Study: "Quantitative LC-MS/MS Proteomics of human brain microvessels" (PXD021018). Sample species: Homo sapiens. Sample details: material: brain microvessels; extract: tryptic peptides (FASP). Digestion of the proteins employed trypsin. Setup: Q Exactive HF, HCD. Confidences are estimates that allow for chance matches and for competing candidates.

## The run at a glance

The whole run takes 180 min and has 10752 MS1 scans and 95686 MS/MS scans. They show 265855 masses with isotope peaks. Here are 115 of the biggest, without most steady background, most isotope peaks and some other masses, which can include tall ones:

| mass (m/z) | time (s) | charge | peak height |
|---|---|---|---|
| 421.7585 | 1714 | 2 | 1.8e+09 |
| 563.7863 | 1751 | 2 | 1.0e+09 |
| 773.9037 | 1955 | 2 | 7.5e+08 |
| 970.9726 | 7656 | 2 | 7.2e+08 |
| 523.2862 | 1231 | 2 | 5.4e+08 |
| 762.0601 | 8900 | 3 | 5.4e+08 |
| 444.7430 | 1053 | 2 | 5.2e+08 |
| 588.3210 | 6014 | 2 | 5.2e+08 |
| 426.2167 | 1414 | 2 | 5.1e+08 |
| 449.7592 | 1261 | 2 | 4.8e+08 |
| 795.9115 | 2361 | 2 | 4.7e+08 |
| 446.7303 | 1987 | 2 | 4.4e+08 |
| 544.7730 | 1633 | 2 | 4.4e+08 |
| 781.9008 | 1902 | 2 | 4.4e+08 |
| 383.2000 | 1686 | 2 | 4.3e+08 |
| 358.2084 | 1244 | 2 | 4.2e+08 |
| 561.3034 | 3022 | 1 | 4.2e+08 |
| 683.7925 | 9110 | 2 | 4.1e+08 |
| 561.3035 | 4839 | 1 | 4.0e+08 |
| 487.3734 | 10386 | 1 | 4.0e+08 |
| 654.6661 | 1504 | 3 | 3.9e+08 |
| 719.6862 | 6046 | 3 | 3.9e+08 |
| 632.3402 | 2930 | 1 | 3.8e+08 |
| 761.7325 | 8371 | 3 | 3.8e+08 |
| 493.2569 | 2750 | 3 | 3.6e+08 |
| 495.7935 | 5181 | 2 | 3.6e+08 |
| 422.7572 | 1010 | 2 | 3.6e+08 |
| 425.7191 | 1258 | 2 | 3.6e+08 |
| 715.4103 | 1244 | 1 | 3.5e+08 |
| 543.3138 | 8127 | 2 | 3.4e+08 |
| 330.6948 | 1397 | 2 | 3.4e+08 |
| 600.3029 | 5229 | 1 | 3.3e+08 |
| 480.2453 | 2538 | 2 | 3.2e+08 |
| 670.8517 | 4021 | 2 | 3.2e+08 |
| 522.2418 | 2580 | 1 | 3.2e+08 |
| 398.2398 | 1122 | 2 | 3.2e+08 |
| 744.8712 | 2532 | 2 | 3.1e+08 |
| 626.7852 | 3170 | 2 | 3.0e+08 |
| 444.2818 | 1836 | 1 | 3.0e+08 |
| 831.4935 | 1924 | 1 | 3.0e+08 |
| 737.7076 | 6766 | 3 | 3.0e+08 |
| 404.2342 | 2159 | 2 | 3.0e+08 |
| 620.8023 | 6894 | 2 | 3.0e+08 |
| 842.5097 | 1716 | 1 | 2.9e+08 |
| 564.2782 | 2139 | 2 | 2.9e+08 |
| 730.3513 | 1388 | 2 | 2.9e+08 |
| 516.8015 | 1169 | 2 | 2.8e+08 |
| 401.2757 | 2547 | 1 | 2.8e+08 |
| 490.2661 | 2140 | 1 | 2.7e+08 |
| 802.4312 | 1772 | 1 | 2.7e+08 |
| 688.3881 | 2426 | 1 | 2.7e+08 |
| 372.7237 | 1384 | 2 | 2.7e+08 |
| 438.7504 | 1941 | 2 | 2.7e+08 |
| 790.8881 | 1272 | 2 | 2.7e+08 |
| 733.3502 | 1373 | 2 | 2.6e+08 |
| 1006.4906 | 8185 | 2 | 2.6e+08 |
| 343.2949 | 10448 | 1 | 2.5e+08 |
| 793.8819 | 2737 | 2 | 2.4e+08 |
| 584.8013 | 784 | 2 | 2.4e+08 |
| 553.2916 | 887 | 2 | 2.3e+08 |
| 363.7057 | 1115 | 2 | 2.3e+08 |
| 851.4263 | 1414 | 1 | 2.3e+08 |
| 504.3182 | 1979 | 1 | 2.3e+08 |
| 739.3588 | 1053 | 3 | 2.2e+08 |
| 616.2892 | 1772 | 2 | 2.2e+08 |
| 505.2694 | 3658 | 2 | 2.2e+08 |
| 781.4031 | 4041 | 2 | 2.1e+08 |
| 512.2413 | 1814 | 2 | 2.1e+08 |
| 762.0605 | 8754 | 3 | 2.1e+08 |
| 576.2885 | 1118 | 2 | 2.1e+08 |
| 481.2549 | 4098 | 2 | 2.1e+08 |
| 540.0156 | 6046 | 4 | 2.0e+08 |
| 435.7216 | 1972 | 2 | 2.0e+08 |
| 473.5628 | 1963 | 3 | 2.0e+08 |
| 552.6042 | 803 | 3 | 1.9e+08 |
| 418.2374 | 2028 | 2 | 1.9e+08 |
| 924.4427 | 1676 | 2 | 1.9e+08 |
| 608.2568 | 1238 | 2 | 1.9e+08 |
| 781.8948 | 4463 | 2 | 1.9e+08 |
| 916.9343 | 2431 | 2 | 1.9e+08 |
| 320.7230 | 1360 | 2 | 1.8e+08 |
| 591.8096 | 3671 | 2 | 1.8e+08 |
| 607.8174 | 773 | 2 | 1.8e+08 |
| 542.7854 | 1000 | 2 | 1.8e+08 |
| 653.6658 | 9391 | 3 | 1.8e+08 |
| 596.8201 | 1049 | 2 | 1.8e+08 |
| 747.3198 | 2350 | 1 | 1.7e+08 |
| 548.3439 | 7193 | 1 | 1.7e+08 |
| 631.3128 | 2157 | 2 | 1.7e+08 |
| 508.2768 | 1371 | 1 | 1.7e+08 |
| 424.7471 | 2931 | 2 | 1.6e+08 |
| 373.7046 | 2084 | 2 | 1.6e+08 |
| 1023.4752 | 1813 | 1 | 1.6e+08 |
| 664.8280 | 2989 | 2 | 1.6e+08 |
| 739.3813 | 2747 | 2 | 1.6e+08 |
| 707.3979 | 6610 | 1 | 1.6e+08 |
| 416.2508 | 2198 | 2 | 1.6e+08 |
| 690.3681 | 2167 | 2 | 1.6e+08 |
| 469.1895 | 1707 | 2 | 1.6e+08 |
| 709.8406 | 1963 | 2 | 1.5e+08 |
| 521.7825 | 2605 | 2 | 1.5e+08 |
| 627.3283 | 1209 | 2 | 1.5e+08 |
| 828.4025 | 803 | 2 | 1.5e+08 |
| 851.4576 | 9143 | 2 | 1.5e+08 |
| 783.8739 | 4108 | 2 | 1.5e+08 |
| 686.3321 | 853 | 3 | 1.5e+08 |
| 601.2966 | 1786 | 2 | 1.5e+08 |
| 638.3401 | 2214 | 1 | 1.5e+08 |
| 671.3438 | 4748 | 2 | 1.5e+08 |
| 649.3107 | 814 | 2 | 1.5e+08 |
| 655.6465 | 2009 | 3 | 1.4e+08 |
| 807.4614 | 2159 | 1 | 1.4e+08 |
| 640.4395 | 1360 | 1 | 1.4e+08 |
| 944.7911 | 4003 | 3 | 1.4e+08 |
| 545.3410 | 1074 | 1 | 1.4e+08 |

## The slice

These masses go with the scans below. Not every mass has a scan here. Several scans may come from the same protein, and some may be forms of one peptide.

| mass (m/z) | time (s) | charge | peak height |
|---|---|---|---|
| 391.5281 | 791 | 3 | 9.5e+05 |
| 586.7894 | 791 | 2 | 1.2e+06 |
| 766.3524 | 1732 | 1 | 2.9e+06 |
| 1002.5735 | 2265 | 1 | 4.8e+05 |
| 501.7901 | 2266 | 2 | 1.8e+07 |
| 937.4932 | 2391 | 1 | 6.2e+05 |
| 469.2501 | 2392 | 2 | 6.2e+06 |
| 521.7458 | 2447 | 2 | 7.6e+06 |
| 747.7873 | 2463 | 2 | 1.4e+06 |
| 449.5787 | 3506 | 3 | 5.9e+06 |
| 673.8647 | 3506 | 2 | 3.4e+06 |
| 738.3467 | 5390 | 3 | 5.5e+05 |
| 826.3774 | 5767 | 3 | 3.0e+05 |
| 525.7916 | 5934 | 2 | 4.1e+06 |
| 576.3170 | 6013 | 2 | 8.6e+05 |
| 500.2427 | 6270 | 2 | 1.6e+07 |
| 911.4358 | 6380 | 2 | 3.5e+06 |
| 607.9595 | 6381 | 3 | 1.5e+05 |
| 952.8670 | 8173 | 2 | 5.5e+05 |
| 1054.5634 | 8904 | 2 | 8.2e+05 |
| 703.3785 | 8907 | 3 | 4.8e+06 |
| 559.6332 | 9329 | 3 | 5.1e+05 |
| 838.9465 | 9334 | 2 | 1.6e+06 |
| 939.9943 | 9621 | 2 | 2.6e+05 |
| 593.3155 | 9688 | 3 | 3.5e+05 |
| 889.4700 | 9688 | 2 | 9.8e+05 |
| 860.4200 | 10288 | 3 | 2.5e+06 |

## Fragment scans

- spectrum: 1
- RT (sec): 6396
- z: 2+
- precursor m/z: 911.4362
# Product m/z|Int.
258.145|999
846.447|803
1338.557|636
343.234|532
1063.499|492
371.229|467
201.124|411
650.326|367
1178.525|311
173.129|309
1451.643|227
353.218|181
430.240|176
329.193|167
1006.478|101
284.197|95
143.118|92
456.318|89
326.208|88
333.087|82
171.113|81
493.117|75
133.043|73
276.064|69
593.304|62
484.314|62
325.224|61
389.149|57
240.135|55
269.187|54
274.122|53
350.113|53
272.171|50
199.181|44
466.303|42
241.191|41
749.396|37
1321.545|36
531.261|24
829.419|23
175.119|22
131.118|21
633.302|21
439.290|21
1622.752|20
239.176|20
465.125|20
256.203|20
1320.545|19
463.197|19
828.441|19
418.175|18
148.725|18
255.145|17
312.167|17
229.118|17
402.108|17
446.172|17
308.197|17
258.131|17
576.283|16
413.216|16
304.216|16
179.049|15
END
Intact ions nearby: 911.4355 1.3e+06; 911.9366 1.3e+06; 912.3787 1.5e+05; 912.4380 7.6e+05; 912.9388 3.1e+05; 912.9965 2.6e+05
Identified fragments: [(175.119, "y1 +R"), (272.171, "y2 +P"), (329.193, "y3 +G"), (430.240, "y4 +T"), (593.304, "y5 +Y"), (650.326, "y6 +G"), (749.396, "y7 +V"), (846.447, "y8 +P"), (1006.478, "y9 +C(cam)"), (1063.499, "y10 +G"), (1178.525, "y11 +D"), (1338.557, "y12 +C(cam)"), (1451.643, "y13 +I"), (201.124, "b2 +SL"), (258.145, "b3 +G"), (371.229, "b4 +L"), (484.314, "b5 +I"), (255.145, "y2-NH3"), (312.167, "y3-NH3"), (413.216, "y4-NH3"), (576.283, "y5-NH3"), (633.302, "y6-NH3"), (828.441, "y8-H2O"), (829.419, "y8-NH3"), (1320.545, "y12-H2O"), (240.135, "b3-H2O"), (353.218, "b4-H2O"), (466.303, "b5-H2O"), (173.129, "a2"), (343.234, "a4"), (456.318, "a5"), (143.118, "int(LG-CO)"), (171.113, "int(LG)"), (274.122, "int(IC(cam))"), (276.064, "int(C(cam)D)"), (284.197, "int(LGL)"), (333.087, "int(C(cam)DG)"), (389.149, "int(IC(cam)D)"), (446.172, "int(IC(cam)DG)"), (493.117, "int(C(cam)DGC(cam))"), (133.043, "imm(C(cam))")]
Sequence: SLGLIC(cam)DGC(cam)PVGYTGPR (prob. 99%)
Source protein: Laminin subunit alpha-2 (LAMA2, P24043)

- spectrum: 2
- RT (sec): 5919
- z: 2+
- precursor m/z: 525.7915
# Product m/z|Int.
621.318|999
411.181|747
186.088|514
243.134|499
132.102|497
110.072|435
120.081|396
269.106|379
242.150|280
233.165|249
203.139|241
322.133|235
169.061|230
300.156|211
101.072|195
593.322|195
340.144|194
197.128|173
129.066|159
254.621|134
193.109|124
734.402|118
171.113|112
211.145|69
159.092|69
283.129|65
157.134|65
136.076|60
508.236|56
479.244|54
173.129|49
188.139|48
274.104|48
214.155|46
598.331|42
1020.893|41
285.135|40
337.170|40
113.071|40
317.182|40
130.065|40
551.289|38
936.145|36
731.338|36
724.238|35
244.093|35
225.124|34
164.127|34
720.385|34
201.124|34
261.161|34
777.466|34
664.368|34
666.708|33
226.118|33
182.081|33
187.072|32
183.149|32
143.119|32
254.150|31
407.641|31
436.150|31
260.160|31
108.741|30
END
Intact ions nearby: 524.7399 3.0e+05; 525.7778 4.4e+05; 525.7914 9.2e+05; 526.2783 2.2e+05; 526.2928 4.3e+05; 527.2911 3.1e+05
Identified fragments: [(132.102, "y1 +L"), (260.160, "y2 +Q"), (317.182, "y3 +G"), (269.106, "b2 +HM"), (340.144, "b3 +A"), (411.181, "b4 +A"), (508.236, "b5 +P"), (254.621, "b5++"), (621.318, "b6 +L"), (734.402, "b7 +I"), (242.150, "y2-H2O"), (243.134, "y2-NH3"), (300.156, "y3-NH3"), (322.133, "b3-H2O"), (593.322, "a6"), (143.119, "int(IG-CO)"), (171.113, "int(IG)"), (183.149, "int(PL-CO)"), (186.088, "int(GQ)"), (211.145, "int(PL)"), (101.072, "imm(Q)"), (110.072, "imm(H)")]
Sequence: HMAAPLIGQL (prob. 99%)
Source protein: Laminin subunit alpha-2 (LAMA2, P24043)

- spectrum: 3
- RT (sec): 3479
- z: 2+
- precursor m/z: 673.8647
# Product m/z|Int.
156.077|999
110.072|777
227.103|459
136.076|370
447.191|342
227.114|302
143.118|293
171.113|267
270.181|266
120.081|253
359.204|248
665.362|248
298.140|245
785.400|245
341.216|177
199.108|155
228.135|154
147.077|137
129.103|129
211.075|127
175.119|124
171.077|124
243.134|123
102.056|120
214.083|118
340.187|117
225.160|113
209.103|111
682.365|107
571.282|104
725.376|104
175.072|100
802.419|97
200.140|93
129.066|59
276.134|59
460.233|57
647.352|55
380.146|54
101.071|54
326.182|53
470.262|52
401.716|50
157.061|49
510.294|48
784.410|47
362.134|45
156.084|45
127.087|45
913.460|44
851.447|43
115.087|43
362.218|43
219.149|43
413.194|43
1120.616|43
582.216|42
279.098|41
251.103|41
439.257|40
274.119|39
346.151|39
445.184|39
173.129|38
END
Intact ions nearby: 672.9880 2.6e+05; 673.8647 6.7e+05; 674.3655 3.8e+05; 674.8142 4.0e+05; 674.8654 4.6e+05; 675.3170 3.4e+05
Identified fragments: [(156.077, "y1 +H"), (227.114, "y2 +A"), (326.182, "y3 +V"), (665.362, "y6 +PEI"), (802.419, "y7 +H"), (401.716, "y7++"), (171.113, "b2 +GI"), (270.181, "b3 +V"), (682.365, "b6 +FQH"), (1120.616, "b10"), (209.103, "y2-H2O"), (647.352, "y6-H2O"), (784.410, "y7-H2O"), (913.460, "y8-NH3"), (143.118, "a2"), (199.108, "int(PE-CO)"), (227.103, "int(PE)"), (243.134, "int(EI)"), (276.134, "int(FQ)"), (340.187, "int(PEI)"), (413.194, "int(FQH)"), (439.257, "int(PEIV)"), (510.294, "int(PEIVA)"), (101.071, "imm(Q)"), (102.056, "imm(E)"), (110.072, "imm(H)"), (120.081, "imm(F)")]
Sequence: GIVFQHPEIVAH (prob. 99%)
Source protein: Laminin subunit alpha-2 (LAMA2, P24043)

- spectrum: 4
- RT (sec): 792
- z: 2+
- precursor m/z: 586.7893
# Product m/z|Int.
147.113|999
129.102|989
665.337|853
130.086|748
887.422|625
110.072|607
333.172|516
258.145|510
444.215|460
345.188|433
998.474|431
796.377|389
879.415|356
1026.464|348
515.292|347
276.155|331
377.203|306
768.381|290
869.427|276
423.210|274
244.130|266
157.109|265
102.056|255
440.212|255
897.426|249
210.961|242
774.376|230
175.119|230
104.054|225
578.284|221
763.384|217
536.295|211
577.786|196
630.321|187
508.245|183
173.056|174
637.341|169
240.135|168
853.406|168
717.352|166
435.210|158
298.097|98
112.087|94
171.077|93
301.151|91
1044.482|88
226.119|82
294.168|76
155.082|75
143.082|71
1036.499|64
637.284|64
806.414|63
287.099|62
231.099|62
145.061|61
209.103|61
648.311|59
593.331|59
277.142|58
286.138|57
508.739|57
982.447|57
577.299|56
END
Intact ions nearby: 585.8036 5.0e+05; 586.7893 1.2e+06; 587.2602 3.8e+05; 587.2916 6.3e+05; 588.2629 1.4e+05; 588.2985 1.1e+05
Identified fragments: [(147.113, "y1 +K"), (276.155, "y2 +E"), (377.203, "y3 +T"), (508.245, "y4 +M"), (637.284, "y5 +E"), (879.415, "y7 +EI"), (440.212, "y7++"), (508.739, "y8++ +H"), (294.168, "b2 +RH"), (423.210, "b3 +E"), (536.295, "b4 +I"), (665.337, "b5 +E"), (333.172, "b5++"), (796.377, "b6 +M"), (897.426, "b7 +T"), (1026.464, "b8 +E"), (129.102, "y1-H2O"), (130.086, "y1-NH3"), (258.145, "y2-H2O"), (277.142, "b2-NH3"), (648.311, "b5-NH3"), (637.341, "a5"), (768.381, "a6"), (869.427, "a7"), (998.474, "a8"), (577.786, "precursor-H2O++"), (231.099, "int(TE)"), (102.056, "imm(E)"), (104.054, "imm(M)"), (110.072, "imm(H)"), (112.087, "imm(R-NH3)"), (578.284, "precursor-H2O++ isotope")]
Sequence: RHEIEMTEK (prob. 99%)
Source protein: Laminin subunit alpha-2 (LAMA2, P24043)

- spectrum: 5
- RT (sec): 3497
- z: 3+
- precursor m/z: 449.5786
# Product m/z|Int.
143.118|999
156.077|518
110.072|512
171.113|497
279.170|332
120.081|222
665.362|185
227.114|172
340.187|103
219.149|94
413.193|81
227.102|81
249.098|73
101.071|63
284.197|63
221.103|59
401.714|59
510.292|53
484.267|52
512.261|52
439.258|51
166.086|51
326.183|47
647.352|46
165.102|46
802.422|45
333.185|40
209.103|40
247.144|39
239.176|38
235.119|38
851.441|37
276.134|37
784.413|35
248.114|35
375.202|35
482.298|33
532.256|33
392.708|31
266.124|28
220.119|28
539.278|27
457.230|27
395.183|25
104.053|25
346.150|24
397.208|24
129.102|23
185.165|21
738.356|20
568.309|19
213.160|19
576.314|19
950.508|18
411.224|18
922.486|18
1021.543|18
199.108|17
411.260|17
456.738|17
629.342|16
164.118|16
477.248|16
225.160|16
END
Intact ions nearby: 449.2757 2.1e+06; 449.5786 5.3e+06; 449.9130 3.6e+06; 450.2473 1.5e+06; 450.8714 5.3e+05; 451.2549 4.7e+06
Same neutral mass as scan 3, at another charge and at about the same time. The peaks in common include scan 3's b2, y1, y2, y3, y6, y7 and y7++.
Identified fragments: [(156.077, "y1 +H"), (227.114, "y2 +A"), (326.183, "y3 +V"), (568.309, "y5 +EI"), (665.362, "y6 +P"), (333.185, "y6++"), (802.422, "y7 +H"), (401.714, "y7++"), (539.278, "y9++ +FQ"), (171.113, "b2 +GI"), (1021.543, "b9"), (209.103, "y2-H2O"), (647.352, "y6-H2O"), (784.413, "y7-H2O"), (392.708, "y7-H2O++"), (456.738, "y8-H2O++"), (457.230, "y8-NH3++"), (143.118, "a2"), (185.165, "int(IV-CO)"), (199.108, "int(PE-CO)"), (213.160, "int(IV)"), (219.149, "int(VF-CO)"), (227.102, "int(PE)"), (235.119, "int(HP)"), (247.144, "int(VF)"), (266.124, "int(QH)"), (276.134, "int(FQ)"), (284.197, "int(IVA)"), (340.187, "int(PEI)"), (375.202, "int(VFQ)"), (413.193, "int(FQH)"), (439.258, "int(PEIV)"), (477.248, "int(HPEI)"), (510.292, "int(PEIVA)"), (512.261, "int(VFQH)"), (101.071, "imm(Q)"), (110.072, "imm(H)"), (120.081, "imm(F)")]
Sequence: GIVFQHPEIVAH (prob. 99%)
Source protein: Laminin subunit alpha-2 (LAMA2, P24043)

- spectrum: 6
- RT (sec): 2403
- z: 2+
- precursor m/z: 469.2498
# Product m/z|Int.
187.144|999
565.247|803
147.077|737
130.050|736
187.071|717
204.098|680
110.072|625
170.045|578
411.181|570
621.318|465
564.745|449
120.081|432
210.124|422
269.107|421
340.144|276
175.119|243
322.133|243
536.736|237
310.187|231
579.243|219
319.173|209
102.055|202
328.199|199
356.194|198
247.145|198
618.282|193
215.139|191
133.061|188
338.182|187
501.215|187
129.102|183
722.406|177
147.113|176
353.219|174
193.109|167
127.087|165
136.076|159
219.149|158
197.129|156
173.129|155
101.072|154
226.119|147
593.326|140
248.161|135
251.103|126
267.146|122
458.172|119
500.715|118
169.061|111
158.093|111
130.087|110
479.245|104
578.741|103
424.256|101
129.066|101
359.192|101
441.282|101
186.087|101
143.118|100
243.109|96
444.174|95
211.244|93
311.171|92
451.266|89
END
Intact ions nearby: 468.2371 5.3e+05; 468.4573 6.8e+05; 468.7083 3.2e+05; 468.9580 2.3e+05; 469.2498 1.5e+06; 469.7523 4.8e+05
Against scan 2, this peptide measures about 113.08 Da lighter. Shared peaks include scan 2's b2, b3, b4 and b6. Shifted by that mass: scan 2's y2 to 147.077 (y1 here), y3 to 204.098 (y2 here).
Identified fragments: [(147.077, "y1 +Q"), (204.098, "y2 +G"), (269.107, "b2 +HM"), (340.144, "b3 +A"), (411.181, "b4 +A"), (621.318, "b6 +PL"), (129.066, "y1-H2O"), (130.050, "y1-NH3"), (186.087, "y2-H2O"), (187.071, "y2-NH3"), (322.133, "b3-H2O"), (593.326, "a6"), (353.219, "int(AAPL)"), (101.072, "imm(Q)"), (110.072, "imm(H)")]
Sequence: HMAAPLIGQ (prob. 99%)
Source protein: Laminin subunit alpha-2 (LAMA2, P24043)

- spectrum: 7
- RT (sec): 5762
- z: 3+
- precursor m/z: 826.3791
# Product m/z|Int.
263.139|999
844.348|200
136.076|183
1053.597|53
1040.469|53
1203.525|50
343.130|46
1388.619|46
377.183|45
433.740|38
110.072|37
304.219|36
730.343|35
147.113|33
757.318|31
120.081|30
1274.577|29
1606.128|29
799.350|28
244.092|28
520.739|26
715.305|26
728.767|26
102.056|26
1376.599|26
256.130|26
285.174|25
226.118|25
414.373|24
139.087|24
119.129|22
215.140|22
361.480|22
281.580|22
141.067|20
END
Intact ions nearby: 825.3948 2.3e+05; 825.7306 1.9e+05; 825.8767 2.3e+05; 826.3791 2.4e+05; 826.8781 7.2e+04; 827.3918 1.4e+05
Identified fragments: no assignments
Sequence: not identified

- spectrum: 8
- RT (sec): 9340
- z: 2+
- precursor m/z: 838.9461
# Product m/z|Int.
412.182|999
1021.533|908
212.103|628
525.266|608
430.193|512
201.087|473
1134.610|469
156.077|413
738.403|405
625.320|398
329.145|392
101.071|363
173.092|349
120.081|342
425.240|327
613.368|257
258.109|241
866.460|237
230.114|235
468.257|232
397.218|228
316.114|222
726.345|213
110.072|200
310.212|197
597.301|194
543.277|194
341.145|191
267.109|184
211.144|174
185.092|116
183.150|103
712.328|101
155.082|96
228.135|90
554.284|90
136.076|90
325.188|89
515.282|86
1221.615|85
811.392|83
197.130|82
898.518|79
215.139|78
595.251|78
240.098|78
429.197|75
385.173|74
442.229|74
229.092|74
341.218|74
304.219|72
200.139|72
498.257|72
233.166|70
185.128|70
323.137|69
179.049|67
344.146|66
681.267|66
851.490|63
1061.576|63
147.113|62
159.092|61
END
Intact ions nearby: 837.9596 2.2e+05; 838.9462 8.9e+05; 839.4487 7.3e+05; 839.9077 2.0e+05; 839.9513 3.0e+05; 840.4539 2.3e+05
Identified fragments: [(156.077, "y1 +H"), (397.218, "y3 +LQ"), (468.257, "y4 +A"), (597.301, "y5 +E"), (712.328, "y6 +D"), (811.392, "y7 +V"), (1021.533, "y9 +PL"), (1134.610, "y10 +L"), (201.087, "b2 +AE"), (329.145, "b3 +Q"), (430.193, "b4 +T"), (543.277, "b5 +I"), (267.109, "y2-NH3"), (412.182, "b4-H2O"), (525.266, "b5-H2O"), (173.092, "a2"), (515.282, "a5"), (183.150, "int(LP-CO)"), (185.128, "int(AL)"), (197.130, "int(TI-H2O)"), (211.144, "int(LP)"), (212.103, "int(QT-H2O)"), (215.139, "int(TI)"), (230.114, "int(QT)"), (240.098, "int(EQ-H2O)"), (258.109, "int(EQ)"), (310.212, "int(PLV)"), (316.114, "int(DEA)"), (344.146, "int(VDE)"), (425.240, "int(PLVD)"), (429.197, "int(DEAL)"), (442.229, "int(EALQ)"), (554.284, "int(PLVDE)"), (625.320, "int(PLVDEA)"), (101.071, "imm(Q)"), (110.072, "imm(H)")]
Sequence: AEQTILPLVDEALQH (prob. 99%)
Source protein: Laminin subunit alpha-2 (LAMA2, P24043)

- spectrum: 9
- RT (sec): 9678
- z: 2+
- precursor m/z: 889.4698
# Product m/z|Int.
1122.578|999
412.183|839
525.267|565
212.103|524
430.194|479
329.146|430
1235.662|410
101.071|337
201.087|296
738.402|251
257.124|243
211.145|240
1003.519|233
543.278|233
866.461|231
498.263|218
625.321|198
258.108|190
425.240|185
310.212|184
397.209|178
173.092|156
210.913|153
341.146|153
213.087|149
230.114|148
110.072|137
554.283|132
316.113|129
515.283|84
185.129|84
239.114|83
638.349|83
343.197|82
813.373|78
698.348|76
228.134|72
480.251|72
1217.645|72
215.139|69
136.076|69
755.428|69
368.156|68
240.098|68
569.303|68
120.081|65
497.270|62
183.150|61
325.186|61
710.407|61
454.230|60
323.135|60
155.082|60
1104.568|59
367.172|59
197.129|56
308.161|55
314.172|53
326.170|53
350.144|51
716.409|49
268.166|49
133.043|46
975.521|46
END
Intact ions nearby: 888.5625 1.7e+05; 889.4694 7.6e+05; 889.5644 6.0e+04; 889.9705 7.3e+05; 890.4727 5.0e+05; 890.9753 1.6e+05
Against scan 8, the neutral mass is about 101.05 Da heavier. Shared peaks include that scan's b2, b3, b4 and b5. Moved by the same mass: scan 8's y1 to 257.124 (y2 here), y3 to 498.263 (y4 here), y4 to 569.303 (y5 here), y5 to 698.348 (y6 here), y6 to 813.373 (y7 here).
Identified fragments: [(257.124, "y2 +HT"), (498.263, "y4 +LQ"), (569.303, "y5 +A"), (698.348, "y6 +E"), (813.373, "y7 +D"), (1122.578, "y10 +PLV"), (1235.662, "y11 +L"), (201.087, "b2 +AE"), (329.146, "b3 +Q"), (430.194, "b4 +T"), (543.278, "b5 +I"), (239.114, "y2-H2O"), (367.172, "y3-H2O"), (368.156, "y3-NH3"), (1104.568, "y10-H2O"), (1217.645, "y11-H2O"), (412.183, "b4-H2O"), (525.267, "b5-H2O"), (638.349, "b6-H2O"), (173.092, "a2"), (515.283, "a5"), (183.150, "int(LP-CO)"), (185.129, "int(AL)"), (197.129, "int(TI-H2O)"), (211.145, "int(LP)"), (212.103, "int(QT-H2O)"), (215.139, "int(TI)"), (230.114, "int(QT)"), (240.098, "int(EQ-H2O)"), (258.108, "int(EQ)"), (310.212, "int(PLV)"), (314.172, "int(EAL)"), (316.113, "int(DEA)"), (325.186, "int(QTI-H2O)"), (343.197, "int(QTI)"), (425.240, "int(PLVD)"), (554.283, "int(PLVDE)"), (625.321, "int(PLVDEA)"), (101.071, "imm(Q)"), (110.072, "imm(H)")]
Sequence: AEQTILPLVDEALQHT (prob. 99%)
Source protein: Laminin subunit alpha-2 (LAMA2, P24043)

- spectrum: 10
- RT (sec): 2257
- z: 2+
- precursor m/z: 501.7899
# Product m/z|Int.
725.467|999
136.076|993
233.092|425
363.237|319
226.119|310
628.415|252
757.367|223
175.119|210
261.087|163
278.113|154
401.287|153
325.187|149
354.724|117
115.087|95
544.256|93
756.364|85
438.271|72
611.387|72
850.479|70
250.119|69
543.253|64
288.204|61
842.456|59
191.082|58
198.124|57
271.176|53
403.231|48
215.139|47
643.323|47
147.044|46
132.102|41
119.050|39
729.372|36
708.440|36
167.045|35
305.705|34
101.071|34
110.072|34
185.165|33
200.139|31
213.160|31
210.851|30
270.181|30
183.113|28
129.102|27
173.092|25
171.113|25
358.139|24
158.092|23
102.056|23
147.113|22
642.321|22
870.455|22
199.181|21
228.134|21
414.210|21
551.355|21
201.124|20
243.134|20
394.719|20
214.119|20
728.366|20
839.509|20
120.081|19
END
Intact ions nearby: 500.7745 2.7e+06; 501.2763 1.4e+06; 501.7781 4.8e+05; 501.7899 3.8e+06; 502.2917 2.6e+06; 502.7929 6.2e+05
Identified fragments: [(175.119, "y1 +R"), (288.204, "y2 +I"), (401.287, "y3 +I"), (628.415, "y5 +QV"), (725.467, "y6 +P"), (363.237, "y6++"), (839.509, "y7 +N"), (278.113, "b2 +YN"), (158.092, "y1-NH3"), (271.176, "y2-NH3"), (611.387, "y5-NH3"), (708.440, "y6-NH3"), (354.724, "y6-NH3++"), (261.087, "b2-NH3"), (358.139, "b3-NH3"), (250.119, "a2"), (185.165, "int(VI-CO)"), (198.124, "int(PQ-CO)"), (200.139, "int(QV-CO)"), (213.160, "int(VI)"), (226.119, "int(PQ)"), (228.134, "int(QV)"), (325.187, "int(PQV)"), (438.271, "int(PQVI)"), (551.355, "int(PQVII)"), (101.071, "imm(Q)"), (136.076, "imm(Y)")]
Sequence: YNPQVIIR (prob. 99%)
Source protein: Laminin subunit alpha-2 (LAMA2, P24043)

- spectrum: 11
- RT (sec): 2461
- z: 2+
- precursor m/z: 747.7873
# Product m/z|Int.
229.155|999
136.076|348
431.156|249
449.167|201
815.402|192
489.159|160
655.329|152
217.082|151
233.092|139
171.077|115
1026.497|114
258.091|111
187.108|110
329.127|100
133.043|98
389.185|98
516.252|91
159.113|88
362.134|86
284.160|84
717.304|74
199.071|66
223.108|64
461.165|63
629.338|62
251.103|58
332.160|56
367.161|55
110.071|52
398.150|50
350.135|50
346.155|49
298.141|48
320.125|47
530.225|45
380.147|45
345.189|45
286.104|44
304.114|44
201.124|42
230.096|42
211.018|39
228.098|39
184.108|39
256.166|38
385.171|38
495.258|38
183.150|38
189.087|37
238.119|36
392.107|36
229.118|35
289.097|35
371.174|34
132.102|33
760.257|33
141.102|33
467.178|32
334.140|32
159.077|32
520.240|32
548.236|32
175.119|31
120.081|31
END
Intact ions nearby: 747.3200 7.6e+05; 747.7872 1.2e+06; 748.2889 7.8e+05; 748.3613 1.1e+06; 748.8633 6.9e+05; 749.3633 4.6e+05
Identified fragments: [(132.102, "y1 +L"), (229.155, "y2 +P"), (389.185, "y3 +C(cam)"), (717.304, "y6 +PC(cam)A"), (159.077, "b2 +GT"), (371.174, "y3-H2O"), (228.098, "b3-H2O"), (760.257, "b7-H2O"), (329.127, "int(PC(cam)A)"), (392.107, "int(C(cam)AC(cam))"), (489.159, "int(PC(cam)AC(cam))"), (133.043, "imm(C(cam))")]
Sequence: GTSEDC(cam)QPC(cam)AC(cam)PL (prob. 80%)
Source protein: Laminin subunit alpha-2 (LAMA2, P24043), if the peptide is right

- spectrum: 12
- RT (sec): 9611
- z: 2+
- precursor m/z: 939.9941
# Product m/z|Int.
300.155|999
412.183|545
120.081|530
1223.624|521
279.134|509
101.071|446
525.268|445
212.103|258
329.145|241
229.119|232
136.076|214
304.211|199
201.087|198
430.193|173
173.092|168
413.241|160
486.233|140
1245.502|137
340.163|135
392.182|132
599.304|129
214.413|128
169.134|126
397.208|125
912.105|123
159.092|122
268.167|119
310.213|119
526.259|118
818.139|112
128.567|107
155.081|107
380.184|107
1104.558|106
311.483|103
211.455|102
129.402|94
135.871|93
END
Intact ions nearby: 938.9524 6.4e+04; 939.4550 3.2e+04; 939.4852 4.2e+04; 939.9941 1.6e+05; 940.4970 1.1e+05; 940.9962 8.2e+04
Against scan 9, this peptide measures about 101.05 Da heavier. Shared peaks include that scan's b2, b3 and b4. Shifted by that mass: scan 9's y10 to 1223.624 (y11 here).
Identified fragments: [(486.233, "y4"), (1223.624, "y11"), (201.087, "b2 +AE"), (329.145, "b3 +Q"), (430.193, "b4 +T"), (340.163, "y3-H2O"), (412.183, "b4-H2O"), (525.268, "b5-H2O"), (173.092, "a2"), (310.213, "int(PLV)"), (101.071, "imm(Q)")]
Sequence: AEQTILPLVDEALQHTT (prob. 90%)
Source protein: Laminin subunit alpha-2 (LAMA2, P24043)

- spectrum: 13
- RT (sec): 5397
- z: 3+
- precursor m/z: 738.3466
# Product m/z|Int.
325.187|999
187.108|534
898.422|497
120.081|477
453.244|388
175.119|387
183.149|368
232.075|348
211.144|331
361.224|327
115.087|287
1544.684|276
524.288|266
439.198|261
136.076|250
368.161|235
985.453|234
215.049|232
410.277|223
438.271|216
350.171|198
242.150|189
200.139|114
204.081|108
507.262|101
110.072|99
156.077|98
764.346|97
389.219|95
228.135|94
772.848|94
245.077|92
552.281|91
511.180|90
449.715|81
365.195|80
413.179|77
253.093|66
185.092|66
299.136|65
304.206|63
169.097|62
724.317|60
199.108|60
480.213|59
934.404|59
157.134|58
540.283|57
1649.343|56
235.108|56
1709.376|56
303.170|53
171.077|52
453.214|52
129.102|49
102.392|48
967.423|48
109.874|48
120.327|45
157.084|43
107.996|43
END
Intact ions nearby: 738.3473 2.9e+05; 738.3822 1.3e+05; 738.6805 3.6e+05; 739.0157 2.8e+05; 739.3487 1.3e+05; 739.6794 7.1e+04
Identified fragments: [(175.119, "y1 +R"), (540.283, "y4 +HLD"), (898.422, "y7 +PTC(cam)"), (449.715, "y7++"), (985.453, "y8 +S"), (724.317, "y12++"), (1544.684, "y13 +P"), (772.848, "y13++"), (232.075, "b2 +AC(cam)"), (967.423, "y8-H2O"), (764.346, "y13-NH3++"), (204.081, "a2"), (299.136, "int(PSN)"), (325.187, "int(PLN)"), (413.179, "int(PSNN)"), (438.271, "int(PLNI)"), (110.072, "imm(H)"), (120.081, "imm(F)")]
Sequence: AC(cam)PLNIPSNNFSPTC(cam)HLDR (prob. 90%)
Source protein: Laminin subunit alpha-2 (LAMA2, P24043)

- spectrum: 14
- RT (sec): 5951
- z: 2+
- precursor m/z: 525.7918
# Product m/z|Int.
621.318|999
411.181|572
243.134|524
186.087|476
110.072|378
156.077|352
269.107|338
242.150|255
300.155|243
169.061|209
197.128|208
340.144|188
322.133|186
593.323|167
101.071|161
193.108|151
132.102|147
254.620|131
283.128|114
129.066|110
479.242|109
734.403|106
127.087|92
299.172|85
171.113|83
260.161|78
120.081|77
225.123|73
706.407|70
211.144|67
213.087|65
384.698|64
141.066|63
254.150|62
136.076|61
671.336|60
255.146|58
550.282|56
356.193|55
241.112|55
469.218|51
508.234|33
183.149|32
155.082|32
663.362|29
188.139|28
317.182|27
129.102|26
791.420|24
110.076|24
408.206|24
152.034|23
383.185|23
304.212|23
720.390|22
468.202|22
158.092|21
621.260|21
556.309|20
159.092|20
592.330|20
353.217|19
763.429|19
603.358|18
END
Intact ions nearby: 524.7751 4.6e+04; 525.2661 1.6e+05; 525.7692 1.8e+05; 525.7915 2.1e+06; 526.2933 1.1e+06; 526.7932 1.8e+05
Same precursor as scan 2. Recurring here: scan 2's b4, b5, b5++, b6, b7, y1, y2 and y3.
Identified fragments: [(132.102, "y1 +L"), (260.161, "y2 +Q"), (317.182, "y3 +G"), (269.107, "b2 +HM"), (340.144, "b3 +A"), (411.181, "b4 +A"), (508.234, "b5 +P"), (254.620, "b5++"), (621.318, "b6 +L"), (734.403, "b7 +I"), (791.420, "b8 +G"), (242.150, "y2-H2O"), (243.134, "y2-NH3"), (299.172, "y3-H2O"), (300.155, "y3-NH3"), (322.133, "b3-H2O"), (241.112, "a2"), (383.185, "a4"), (593.323, "a6"), (706.407, "a7"), (763.429, "a8"), (158.092, "int(GQ-CO)"), (171.113, "int(IG)"), (183.149, "int(PL-CO)"), (186.087, "int(GQ)"), (211.144, "int(PL)"), (353.217, "int(AAPL)"), (101.071, "imm(Q)"), (110.072, "imm(H)")]
Sequence: HMAAPLIGQL (prob. 99%)
Source protein: Laminin subunit alpha-2 (LAMA2, P24043)

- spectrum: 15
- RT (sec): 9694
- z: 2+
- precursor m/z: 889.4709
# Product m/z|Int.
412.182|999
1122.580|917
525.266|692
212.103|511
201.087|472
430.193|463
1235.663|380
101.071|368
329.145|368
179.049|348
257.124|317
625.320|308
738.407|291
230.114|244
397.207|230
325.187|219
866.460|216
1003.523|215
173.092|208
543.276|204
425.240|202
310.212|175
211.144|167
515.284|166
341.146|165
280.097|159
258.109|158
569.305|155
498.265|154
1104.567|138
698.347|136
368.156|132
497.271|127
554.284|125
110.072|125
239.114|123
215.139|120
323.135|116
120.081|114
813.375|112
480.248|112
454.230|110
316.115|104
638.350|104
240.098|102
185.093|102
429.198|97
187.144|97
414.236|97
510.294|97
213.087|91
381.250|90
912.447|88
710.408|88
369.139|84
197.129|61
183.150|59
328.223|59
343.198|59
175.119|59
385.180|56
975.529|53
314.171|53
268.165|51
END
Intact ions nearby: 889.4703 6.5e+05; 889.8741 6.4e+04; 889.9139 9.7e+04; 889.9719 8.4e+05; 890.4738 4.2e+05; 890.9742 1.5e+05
The same precursor as scan 9 and at about the same time. Recurring here: scan 9's b5, y2, y4, y5, y6, y7, y10 and y11.
Identified fragments: [(257.124, "y2 +HT"), (385.180, "y3 +Q"), (498.265, "y4 +L"), (569.305, "y5 +A"), (698.347, "y6 +E"), (813.375, "y7 +D"), (912.447, "y8 +V"), (1122.580, "y10 +PL"), (1235.663, "y11 +L"), (201.087, "b2 +AE"), (329.145, "b3 +Q"), (430.193, "b4 +T"), (543.276, "b5 +I"), (239.114, "y2-H2O"), (368.156, "y3-NH3"), (1104.567, "y10-H2O"), (412.182, "b4-H2O"), (525.266, "b5-H2O"), (638.350, "b6-H2O"), (173.092, "a2"), (515.284, "a5"), (183.150, "int(LP-CO)"), (187.144, "int(TI-CO)"), (197.129, "int(TI-H2O)"), (211.144, "int(LP)"), (212.103, "int(QT-H2O)"), (215.139, "int(TI)"), (230.114, "int(QT)"), (240.098, "int(EQ-H2O)"), (258.109, "int(EQ)"), (310.212, "int(PLV)"), (314.171, "int(EAL)"), (316.115, "int(DEA)"), (325.187, "int(QTI-H2O)"), (328.223, "int(TIL)"), (343.198, "int(QTI)"), (425.240, "int(PLVD)"), (429.198, "int(DEAL)"), (554.284, "int(PLVDE)"), (625.320, "int(PLVDEA)"), (101.071, "imm(Q)"), (110.072, "imm(H)")]
Sequence: AEQTILPLVDEALQHT (prob. 99%)
Source protein: Laminin subunit alpha-2 (LAMA2, P24043)

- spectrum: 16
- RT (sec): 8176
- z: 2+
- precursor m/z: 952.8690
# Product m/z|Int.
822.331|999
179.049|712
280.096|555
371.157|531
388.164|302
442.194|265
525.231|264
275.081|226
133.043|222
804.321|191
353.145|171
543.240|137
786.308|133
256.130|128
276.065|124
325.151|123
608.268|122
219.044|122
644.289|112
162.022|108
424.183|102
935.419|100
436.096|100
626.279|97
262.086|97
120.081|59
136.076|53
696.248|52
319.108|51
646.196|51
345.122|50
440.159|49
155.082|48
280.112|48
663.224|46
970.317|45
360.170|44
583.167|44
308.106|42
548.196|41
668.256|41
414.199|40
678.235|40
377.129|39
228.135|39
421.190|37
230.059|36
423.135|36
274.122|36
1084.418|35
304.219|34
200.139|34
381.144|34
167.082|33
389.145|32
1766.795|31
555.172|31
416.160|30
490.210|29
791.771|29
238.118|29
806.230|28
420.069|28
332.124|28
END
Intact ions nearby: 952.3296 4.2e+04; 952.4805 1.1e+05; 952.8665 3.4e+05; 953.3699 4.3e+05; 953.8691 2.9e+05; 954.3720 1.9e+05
Identified fragments: [(179.049, "y1 +C(cam)"), (280.096, "y2 +T"), (381.144, "y3 +T"), (668.256, "y6 +TDA"), (822.331, "y8 +PG"), (935.419, "y9 +L"), (275.081, "b2 +C(cam)N"), (388.164, "b3 +L"), (548.196, "b4 +C(cam)"), (663.224, "b5 +D"), (970.317, "b7 +C(cam)F"), (262.086, "y2-H2O"), (804.321, "y8-H2O"), (646.196, "b5-NH3"), (806.230, "b6-NH3"), (133.043, "a1"), (360.170, "a3"), (155.082, "int(PG)"), (200.139, "int(NL-CO)"), (228.135, "int(NL)"), (238.118, "int(PGT-H2O)"), (256.130, "int(PGT)"), (274.122, "int(LC(cam))"), (276.065, "int(C(cam)D)"), (280.112, "int(C(cam)F-CO)"), (308.106, "int(C(cam)F)"), (371.157, "int(PGTD)"), (421.190, "int(C(cam)FL)"), (423.135, "int(DC(cam)F)"), (436.096, "int(C(cam)DC(cam))"), (442.194, "int(PGTDA)"), (543.240, "int(PGTDAT)"), (583.167, "int(C(cam)DC(cam)F)"), (120.081, "imm(F)")]
Sequence: C(cam)NLC(cam)DC(cam)FLPGTDATTC(cam) (prob. 99%)
Source protein: Laminin subunit alpha-2 (LAMA2, P24043)

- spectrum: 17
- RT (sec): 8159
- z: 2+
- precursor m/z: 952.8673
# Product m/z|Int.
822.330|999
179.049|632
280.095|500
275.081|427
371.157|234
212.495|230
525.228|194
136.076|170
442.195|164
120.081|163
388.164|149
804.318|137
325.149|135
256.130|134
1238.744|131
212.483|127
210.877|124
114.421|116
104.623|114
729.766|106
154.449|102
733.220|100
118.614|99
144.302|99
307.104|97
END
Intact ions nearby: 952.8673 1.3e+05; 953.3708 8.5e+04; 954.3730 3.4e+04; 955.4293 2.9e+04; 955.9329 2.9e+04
Same precursor as scan 16 and at about the same time. Shared peaks include that scan's b2, b3, y1, y2 and y8.
Identified fragments: [(179.049, "y1 +C(cam)"), (280.095, "y2 +T"), (822.330, "y8"), (275.081, "b2 +C(cam)N"), (388.164, "b3 +L"), (804.318, "y8-H2O"), (256.130, "int(PGT)"), (371.157, "int(PGTD)"), (442.195, "int(PGTDA)"), (120.081, "imm(F)")]
Sequence: C(cam)NLC(cam)DC(cam)FLPGTDATTC(cam) (prob. 90%)
Source protein: Laminin subunit alpha-2 (LAMA2, P24043)

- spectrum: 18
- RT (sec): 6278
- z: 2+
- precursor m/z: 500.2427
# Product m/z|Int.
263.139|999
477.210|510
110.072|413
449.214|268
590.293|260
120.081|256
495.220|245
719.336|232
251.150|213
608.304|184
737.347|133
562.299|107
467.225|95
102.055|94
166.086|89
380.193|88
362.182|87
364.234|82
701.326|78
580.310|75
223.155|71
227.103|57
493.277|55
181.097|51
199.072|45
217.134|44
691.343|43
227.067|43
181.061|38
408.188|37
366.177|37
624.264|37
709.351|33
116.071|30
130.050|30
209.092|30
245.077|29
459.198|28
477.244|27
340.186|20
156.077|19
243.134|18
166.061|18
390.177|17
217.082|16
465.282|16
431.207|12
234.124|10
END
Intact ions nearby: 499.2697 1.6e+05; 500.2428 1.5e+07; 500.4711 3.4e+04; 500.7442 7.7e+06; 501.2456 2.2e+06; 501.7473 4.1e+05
Identified fragments: [(166.086, "y1 +F"), (263.139, "y2 +P"), (245.077, "b2 +ED"), (495.220, "b4 +LH"), (608.304, "b5 +L"), (737.347, "b6 +E"), (227.067, "b2-H2O"), (477.210, "b4-H2O"), (590.293, "b5-H2O"), (719.336, "b6-H2O"), (102.055, "a1"), (217.082, "a2"), (467.225, "a4"), (580.310, "a5"), (709.351, "a6"), (209.092, "int(EP-H2O)"), (223.155, "int(LH-CO)"), (227.103, "int(EP)"), (243.134, "int(LE)"), (251.150, "int(LH)"), (340.186, "int(LEP)"), (362.182, "int(HLE-H2O)"), (364.234, "int(LHL)"), (366.177, "int(DLH)"), (380.193, "int(HLE)"), (477.244, "int(HLEP)"), (493.277, "int(LHLE)"), (110.072, "imm(H)"), (120.081, "imm(F)")]
Sequence: EDLHLEPF (prob. 99%)
Source protein: Laminin subunit alpha-2 (LAMA2, P24043)

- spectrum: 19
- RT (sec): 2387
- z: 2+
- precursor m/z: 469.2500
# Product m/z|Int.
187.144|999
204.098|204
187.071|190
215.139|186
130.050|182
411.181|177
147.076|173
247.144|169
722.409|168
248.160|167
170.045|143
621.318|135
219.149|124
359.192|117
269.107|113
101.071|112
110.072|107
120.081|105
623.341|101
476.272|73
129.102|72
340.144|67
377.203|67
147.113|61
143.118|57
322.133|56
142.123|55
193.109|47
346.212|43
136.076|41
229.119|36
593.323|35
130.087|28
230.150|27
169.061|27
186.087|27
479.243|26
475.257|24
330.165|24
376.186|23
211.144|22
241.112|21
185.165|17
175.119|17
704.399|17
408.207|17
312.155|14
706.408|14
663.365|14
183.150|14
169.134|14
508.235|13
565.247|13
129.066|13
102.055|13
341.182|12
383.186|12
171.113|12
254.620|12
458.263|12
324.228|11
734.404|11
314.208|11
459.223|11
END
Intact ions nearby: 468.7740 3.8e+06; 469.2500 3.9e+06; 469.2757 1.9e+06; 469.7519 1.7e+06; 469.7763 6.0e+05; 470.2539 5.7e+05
The same precursor as scan 6 and at about the same time. Recurring here: scan 6's b2, b3, b4, b6, y1 and y2.
Identified fragments: [(147.076, "y1 +Q"), (204.098, "y2 +G"), (269.107, "b2 +HM"), (340.144, "b3 +A"), (411.181, "b4 +A"), (508.235, "b5 +P"), (254.620, "b5++"), (621.318, "b6 +L"), (734.404, "b7 +I"), (129.066, "y1-H2O"), (130.050, "y1-NH3"), (186.087, "y2-H2O"), (187.071, "y2-NH3"), (322.133, "b3-H2O"), (241.112, "a2"), (383.186, "a4"), (593.323, "a6"), (706.408, "a7"), (324.228, "int(PLI)"), (101.071, "imm(Q)"), (110.072, "imm(H)")]
Sequence: HMAAPLIGQ (prob. 99%)
Source protein: Laminin subunit alpha-2 (LAMA2, P24043)

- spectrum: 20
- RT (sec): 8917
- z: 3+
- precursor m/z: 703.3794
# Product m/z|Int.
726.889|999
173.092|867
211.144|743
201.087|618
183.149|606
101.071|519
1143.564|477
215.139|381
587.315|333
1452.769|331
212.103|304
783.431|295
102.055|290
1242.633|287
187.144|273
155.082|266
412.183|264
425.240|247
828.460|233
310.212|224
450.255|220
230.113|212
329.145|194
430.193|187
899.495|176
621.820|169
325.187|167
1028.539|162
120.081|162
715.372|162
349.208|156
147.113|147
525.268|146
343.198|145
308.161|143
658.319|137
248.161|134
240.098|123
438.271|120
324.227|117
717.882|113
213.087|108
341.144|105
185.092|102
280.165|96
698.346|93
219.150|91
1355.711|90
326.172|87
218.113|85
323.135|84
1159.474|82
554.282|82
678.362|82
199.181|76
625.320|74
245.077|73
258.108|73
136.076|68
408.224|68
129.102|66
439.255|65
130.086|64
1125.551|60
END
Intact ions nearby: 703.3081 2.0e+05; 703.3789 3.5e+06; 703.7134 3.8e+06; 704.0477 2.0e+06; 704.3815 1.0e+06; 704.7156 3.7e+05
Relative to scan 12, this peptide measures about 229.14 Da heavier. Shared peaks include scan 12's b2, b3 and b4. Shifted by that mass: that scan's y4 to 715.372 (y6 here), y11 to 1452.769 (y13 here).
Identified fragments: [(147.113, "y1 +K"), (248.161, "y2 +T"), (349.208, "y3 +T"), (450.255, "y4 +T"), (587.315, "y5 +H"), (715.372, "y6 +Q"), (828.460, "y7 +L"), (899.495, "y8 +A"), (1028.539, "y9 +E"), (1143.564, "y10 +D"), (1242.633, "y11 +V"), (621.820, "y11++"), (1355.711, "y12 +L"), (678.362, "y12++"), (1452.769, "y13 +P"), (726.889, "y13++"), (783.431, "y14++ +L"), (201.087, "b2 +AE"), (329.145, "b3 +Q"), (430.193, "b4 +T"), (129.102, "y1-H2O"), (130.086, "y1-NH3"), (698.346, "y6-NH3"), (1125.551, "y10-H2O"), (717.882, "y13-H2O++"), (412.183, "b4-H2O"), (525.268, "b5-H2O"), (173.092, "a2"), (183.149, "int(LP-CO)"), (187.144, "int(TI-CO)"), (211.144, "int(LP)"), (212.103, "int(QT-H2O)"), (215.139, "int(TI)"), (230.113, "int(QT)"), (240.098, "int(EQ-H2O)"), (245.077, "int(DE)"), (258.108, "int(EQ)"), (310.212, "int(PLV)"), (324.227, "int(ILP)"), (325.187, "int(QTI-H2O)"), (343.198, "int(QTI)"), (425.240, "int(PLVD)"), (554.282, "int(PLVDE)"), (625.320, "int(PLVDEA)"), (101.071, "imm(Q)"), (102.055, "imm(E)")]
Sequence: AEQTILPLVDEALQHTTTK (prob. 99%)
Source protein: Laminin subunit alpha-2 (LAMA2, P24043)

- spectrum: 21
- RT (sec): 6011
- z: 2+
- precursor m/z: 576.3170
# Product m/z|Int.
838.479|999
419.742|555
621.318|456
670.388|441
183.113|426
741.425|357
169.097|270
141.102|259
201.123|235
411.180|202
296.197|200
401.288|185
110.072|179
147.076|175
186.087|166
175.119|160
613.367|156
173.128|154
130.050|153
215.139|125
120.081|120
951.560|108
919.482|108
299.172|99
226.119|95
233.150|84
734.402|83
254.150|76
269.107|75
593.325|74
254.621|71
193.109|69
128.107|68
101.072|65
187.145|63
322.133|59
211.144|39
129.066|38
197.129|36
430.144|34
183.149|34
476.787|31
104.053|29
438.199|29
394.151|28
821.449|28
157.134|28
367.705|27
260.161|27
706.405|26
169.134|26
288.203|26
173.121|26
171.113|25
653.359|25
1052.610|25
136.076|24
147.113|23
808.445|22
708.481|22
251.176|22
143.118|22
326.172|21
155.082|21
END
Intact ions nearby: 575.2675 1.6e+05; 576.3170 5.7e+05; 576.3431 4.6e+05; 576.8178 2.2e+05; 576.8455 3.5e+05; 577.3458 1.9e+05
Against scan 14, the neutral mass is about 101.05 Da heavier. Recurring here: that scan's b2, b4, b5++, b6 and b7. Shifted by that mass: scan 14's y1 to 233.150 (y2 here).
Identified fragments: [(233.150, "y2 +LT"), (269.107, "b2 +HM"), (411.180, "b4 +AA"), (254.621, "b5++ +P"), (621.318, "b6 +L"), (734.402, "b7 +I"), (367.705, "b7++"), (919.482, "b9 +GQ"), (215.139, "y2-H2O"), (322.133, "b3-H2O"), (593.325, "a6"), (706.405, "a7"), (101.072, "imm(Q)"), (104.053, "imm(M)"), (110.072, "imm(H)")]
Sequence: HMAAPLIGQLT (prob. 99%)
Source protein: Laminin subunit alpha-2 (LAMA2, P24043)

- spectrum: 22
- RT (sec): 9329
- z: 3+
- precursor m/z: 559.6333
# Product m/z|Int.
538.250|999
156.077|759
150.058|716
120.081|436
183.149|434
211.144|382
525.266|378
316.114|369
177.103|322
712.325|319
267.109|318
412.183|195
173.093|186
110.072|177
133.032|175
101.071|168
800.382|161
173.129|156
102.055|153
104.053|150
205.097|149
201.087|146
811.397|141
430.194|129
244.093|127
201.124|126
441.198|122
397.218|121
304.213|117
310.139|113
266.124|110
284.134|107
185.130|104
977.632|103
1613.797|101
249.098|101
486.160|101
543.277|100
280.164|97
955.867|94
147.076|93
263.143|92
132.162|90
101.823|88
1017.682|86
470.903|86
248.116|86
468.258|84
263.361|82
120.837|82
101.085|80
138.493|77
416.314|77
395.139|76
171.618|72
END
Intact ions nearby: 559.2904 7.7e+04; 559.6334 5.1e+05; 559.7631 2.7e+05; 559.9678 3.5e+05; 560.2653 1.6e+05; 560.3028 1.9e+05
Same neutral mass as scan 8, in a different charge state and at about the same time. Recurring here: that scan's b2, b4, b5, y1, y3, y4, y6 and y7.
Identified fragments: [(156.077, "y1 +H"), (284.134, "y2 +Q"), (397.218, "y3 +L"), (468.258, "y4 +A"), (712.325, "y6 +DE"), (811.397, "y7 +V"), (201.087, "b2 +AE"), (430.194, "b4 +QT"), (543.277, "b5 +I"), (266.124, "y2-H2O"), (267.109, "y2-NH3"), (412.183, "b4-H2O"), (525.266, "b5-H2O"), (173.093, "a2"), (316.114, "int(DEA)"), (101.071, "imm(Q)"), (102.055, "imm(E)"), (110.072, "imm(H)")]
Sequence: AEQTILPLVDEALQH (prob. 99%)
Source protein: Laminin subunit alpha-2 (LAMA2, P24043)

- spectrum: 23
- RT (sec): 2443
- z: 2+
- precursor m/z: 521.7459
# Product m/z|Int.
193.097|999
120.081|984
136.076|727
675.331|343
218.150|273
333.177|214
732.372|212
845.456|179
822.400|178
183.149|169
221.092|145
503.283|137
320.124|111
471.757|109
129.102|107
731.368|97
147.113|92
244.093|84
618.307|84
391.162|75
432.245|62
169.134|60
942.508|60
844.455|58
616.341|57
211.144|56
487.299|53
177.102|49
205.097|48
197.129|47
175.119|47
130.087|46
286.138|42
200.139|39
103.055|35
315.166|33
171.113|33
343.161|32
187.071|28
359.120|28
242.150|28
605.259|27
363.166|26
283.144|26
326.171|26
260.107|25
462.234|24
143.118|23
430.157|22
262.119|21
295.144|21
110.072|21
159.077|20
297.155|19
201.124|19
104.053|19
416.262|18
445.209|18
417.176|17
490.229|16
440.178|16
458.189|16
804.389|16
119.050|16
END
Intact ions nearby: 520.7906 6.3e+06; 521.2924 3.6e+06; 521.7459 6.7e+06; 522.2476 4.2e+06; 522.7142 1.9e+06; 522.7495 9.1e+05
Identified fragments: [(147.113, "y1 +K"), (218.150, "y2 +A"), (333.177, "y3 +D"), (432.245, "y4 +V"), (503.283, "y5 +A"), (618.307, "y6 +D"), (675.331, "y7 +G"), (822.400, "y8 +F"), (221.092, "b2 +GY"), (129.102, "y1-H2O"), (130.087, "y1-NH3"), (200.139, "y2-H2O"), (201.124, "y2-NH3"), (315.166, "y3-H2O"), (804.389, "y8-H2O"), (193.097, "a2"), (143.118, "int(AV-CO)"), (159.077, "int(DA-CO)"), (171.113, "int(AV)"), (177.102, "int(FG-CO)"), (187.071, "int(DA)"), (205.097, "int(FG)"), (244.093, "int(GDA)"), (286.138, "int(DAV)"), (320.124, "int(FGD)"), (343.161, "int(GDAV)"), (391.162, "int(FGDA)"), (120.081, "imm(F)"), (136.076, "imm(Y)")]
Sequence: GYFGDAVDAK (prob. 99%)
Source protein: Laminin subunit alpha-2 (LAMA2, P24043)

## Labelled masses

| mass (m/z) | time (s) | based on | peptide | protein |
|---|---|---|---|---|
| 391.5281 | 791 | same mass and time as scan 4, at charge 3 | RHEIEMTEK | LAMA2 |
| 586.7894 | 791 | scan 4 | RHEIEMTEK | LAMA2 |
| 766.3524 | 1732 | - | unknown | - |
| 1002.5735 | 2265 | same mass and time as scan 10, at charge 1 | YNPQVIIR | LAMA2 |
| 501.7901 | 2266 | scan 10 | YNPQVIIR | LAMA2 |
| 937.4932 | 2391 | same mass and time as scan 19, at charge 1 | HMAAPLIGQ | LAMA2 |
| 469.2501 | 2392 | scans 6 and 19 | HMAAPLIGQ | LAMA2 |
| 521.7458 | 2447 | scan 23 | GYFGDAVDAK | LAMA2 |
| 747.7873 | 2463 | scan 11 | GTSEDC(cam)QPC(cam)AC(cam)PL (uncertain) | LAMA2, if the peptide is right |
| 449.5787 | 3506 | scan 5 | GIVFQHPEIVAH | LAMA2 |
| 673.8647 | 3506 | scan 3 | GIVFQHPEIVAH | LAMA2 |
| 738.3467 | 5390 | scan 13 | AC(cam)PLNIPSNNFSPTC(cam)HLDR | LAMA2 |
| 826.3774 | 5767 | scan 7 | unknown | - |
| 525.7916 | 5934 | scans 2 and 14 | HMAAPLIGQL | LAMA2 |
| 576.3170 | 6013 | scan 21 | HMAAPLIGQLT | LAMA2 |
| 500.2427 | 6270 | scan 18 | EDLHLEPF | LAMA2 |
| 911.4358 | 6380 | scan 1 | SLGLIC(cam)DGC(cam)PVGYTGPR | LAMA2 |
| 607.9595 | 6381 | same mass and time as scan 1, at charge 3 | SLGLIC(cam)DGC(cam)PVGYTGPR | LAMA2 |
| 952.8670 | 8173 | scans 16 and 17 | C(cam)NLC(cam)DC(cam)FLPGTDATTC(cam) | LAMA2 |
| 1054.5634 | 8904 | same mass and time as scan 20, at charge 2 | AEQTILPLVDEALQHTTTK | LAMA2 |
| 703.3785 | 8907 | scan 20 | AEQTILPLVDEALQHTTTK | LAMA2 |
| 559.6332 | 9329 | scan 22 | AEQTILPLVDEALQH | LAMA2 |
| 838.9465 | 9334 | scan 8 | AEQTILPLVDEALQH | LAMA2 |
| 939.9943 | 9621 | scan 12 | AEQTILPLVDEALQHTT | LAMA2 |
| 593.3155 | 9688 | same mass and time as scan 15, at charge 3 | AEQTILPLVDEALQHT | LAMA2 |
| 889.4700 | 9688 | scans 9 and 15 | AEQTILPLVDEALQHT | LAMA2 |
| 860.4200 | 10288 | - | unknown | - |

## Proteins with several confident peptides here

- Scans 1, 2, 3, 4, 5, 6, 8, 9, 10, 12, 13, 14, 15, 16, 17, 18, 19, 20, 21, 22 and 23: 15 peptides of Laminin subunit alpha-2 (LAMA2, P24043). These scans cover residues 808-843, 904-913, 1103-1118, 1190-1220, 1226-1233, 1270-1277 and 1290-1309 of its 3122 residues. Scan 11 may belong here too.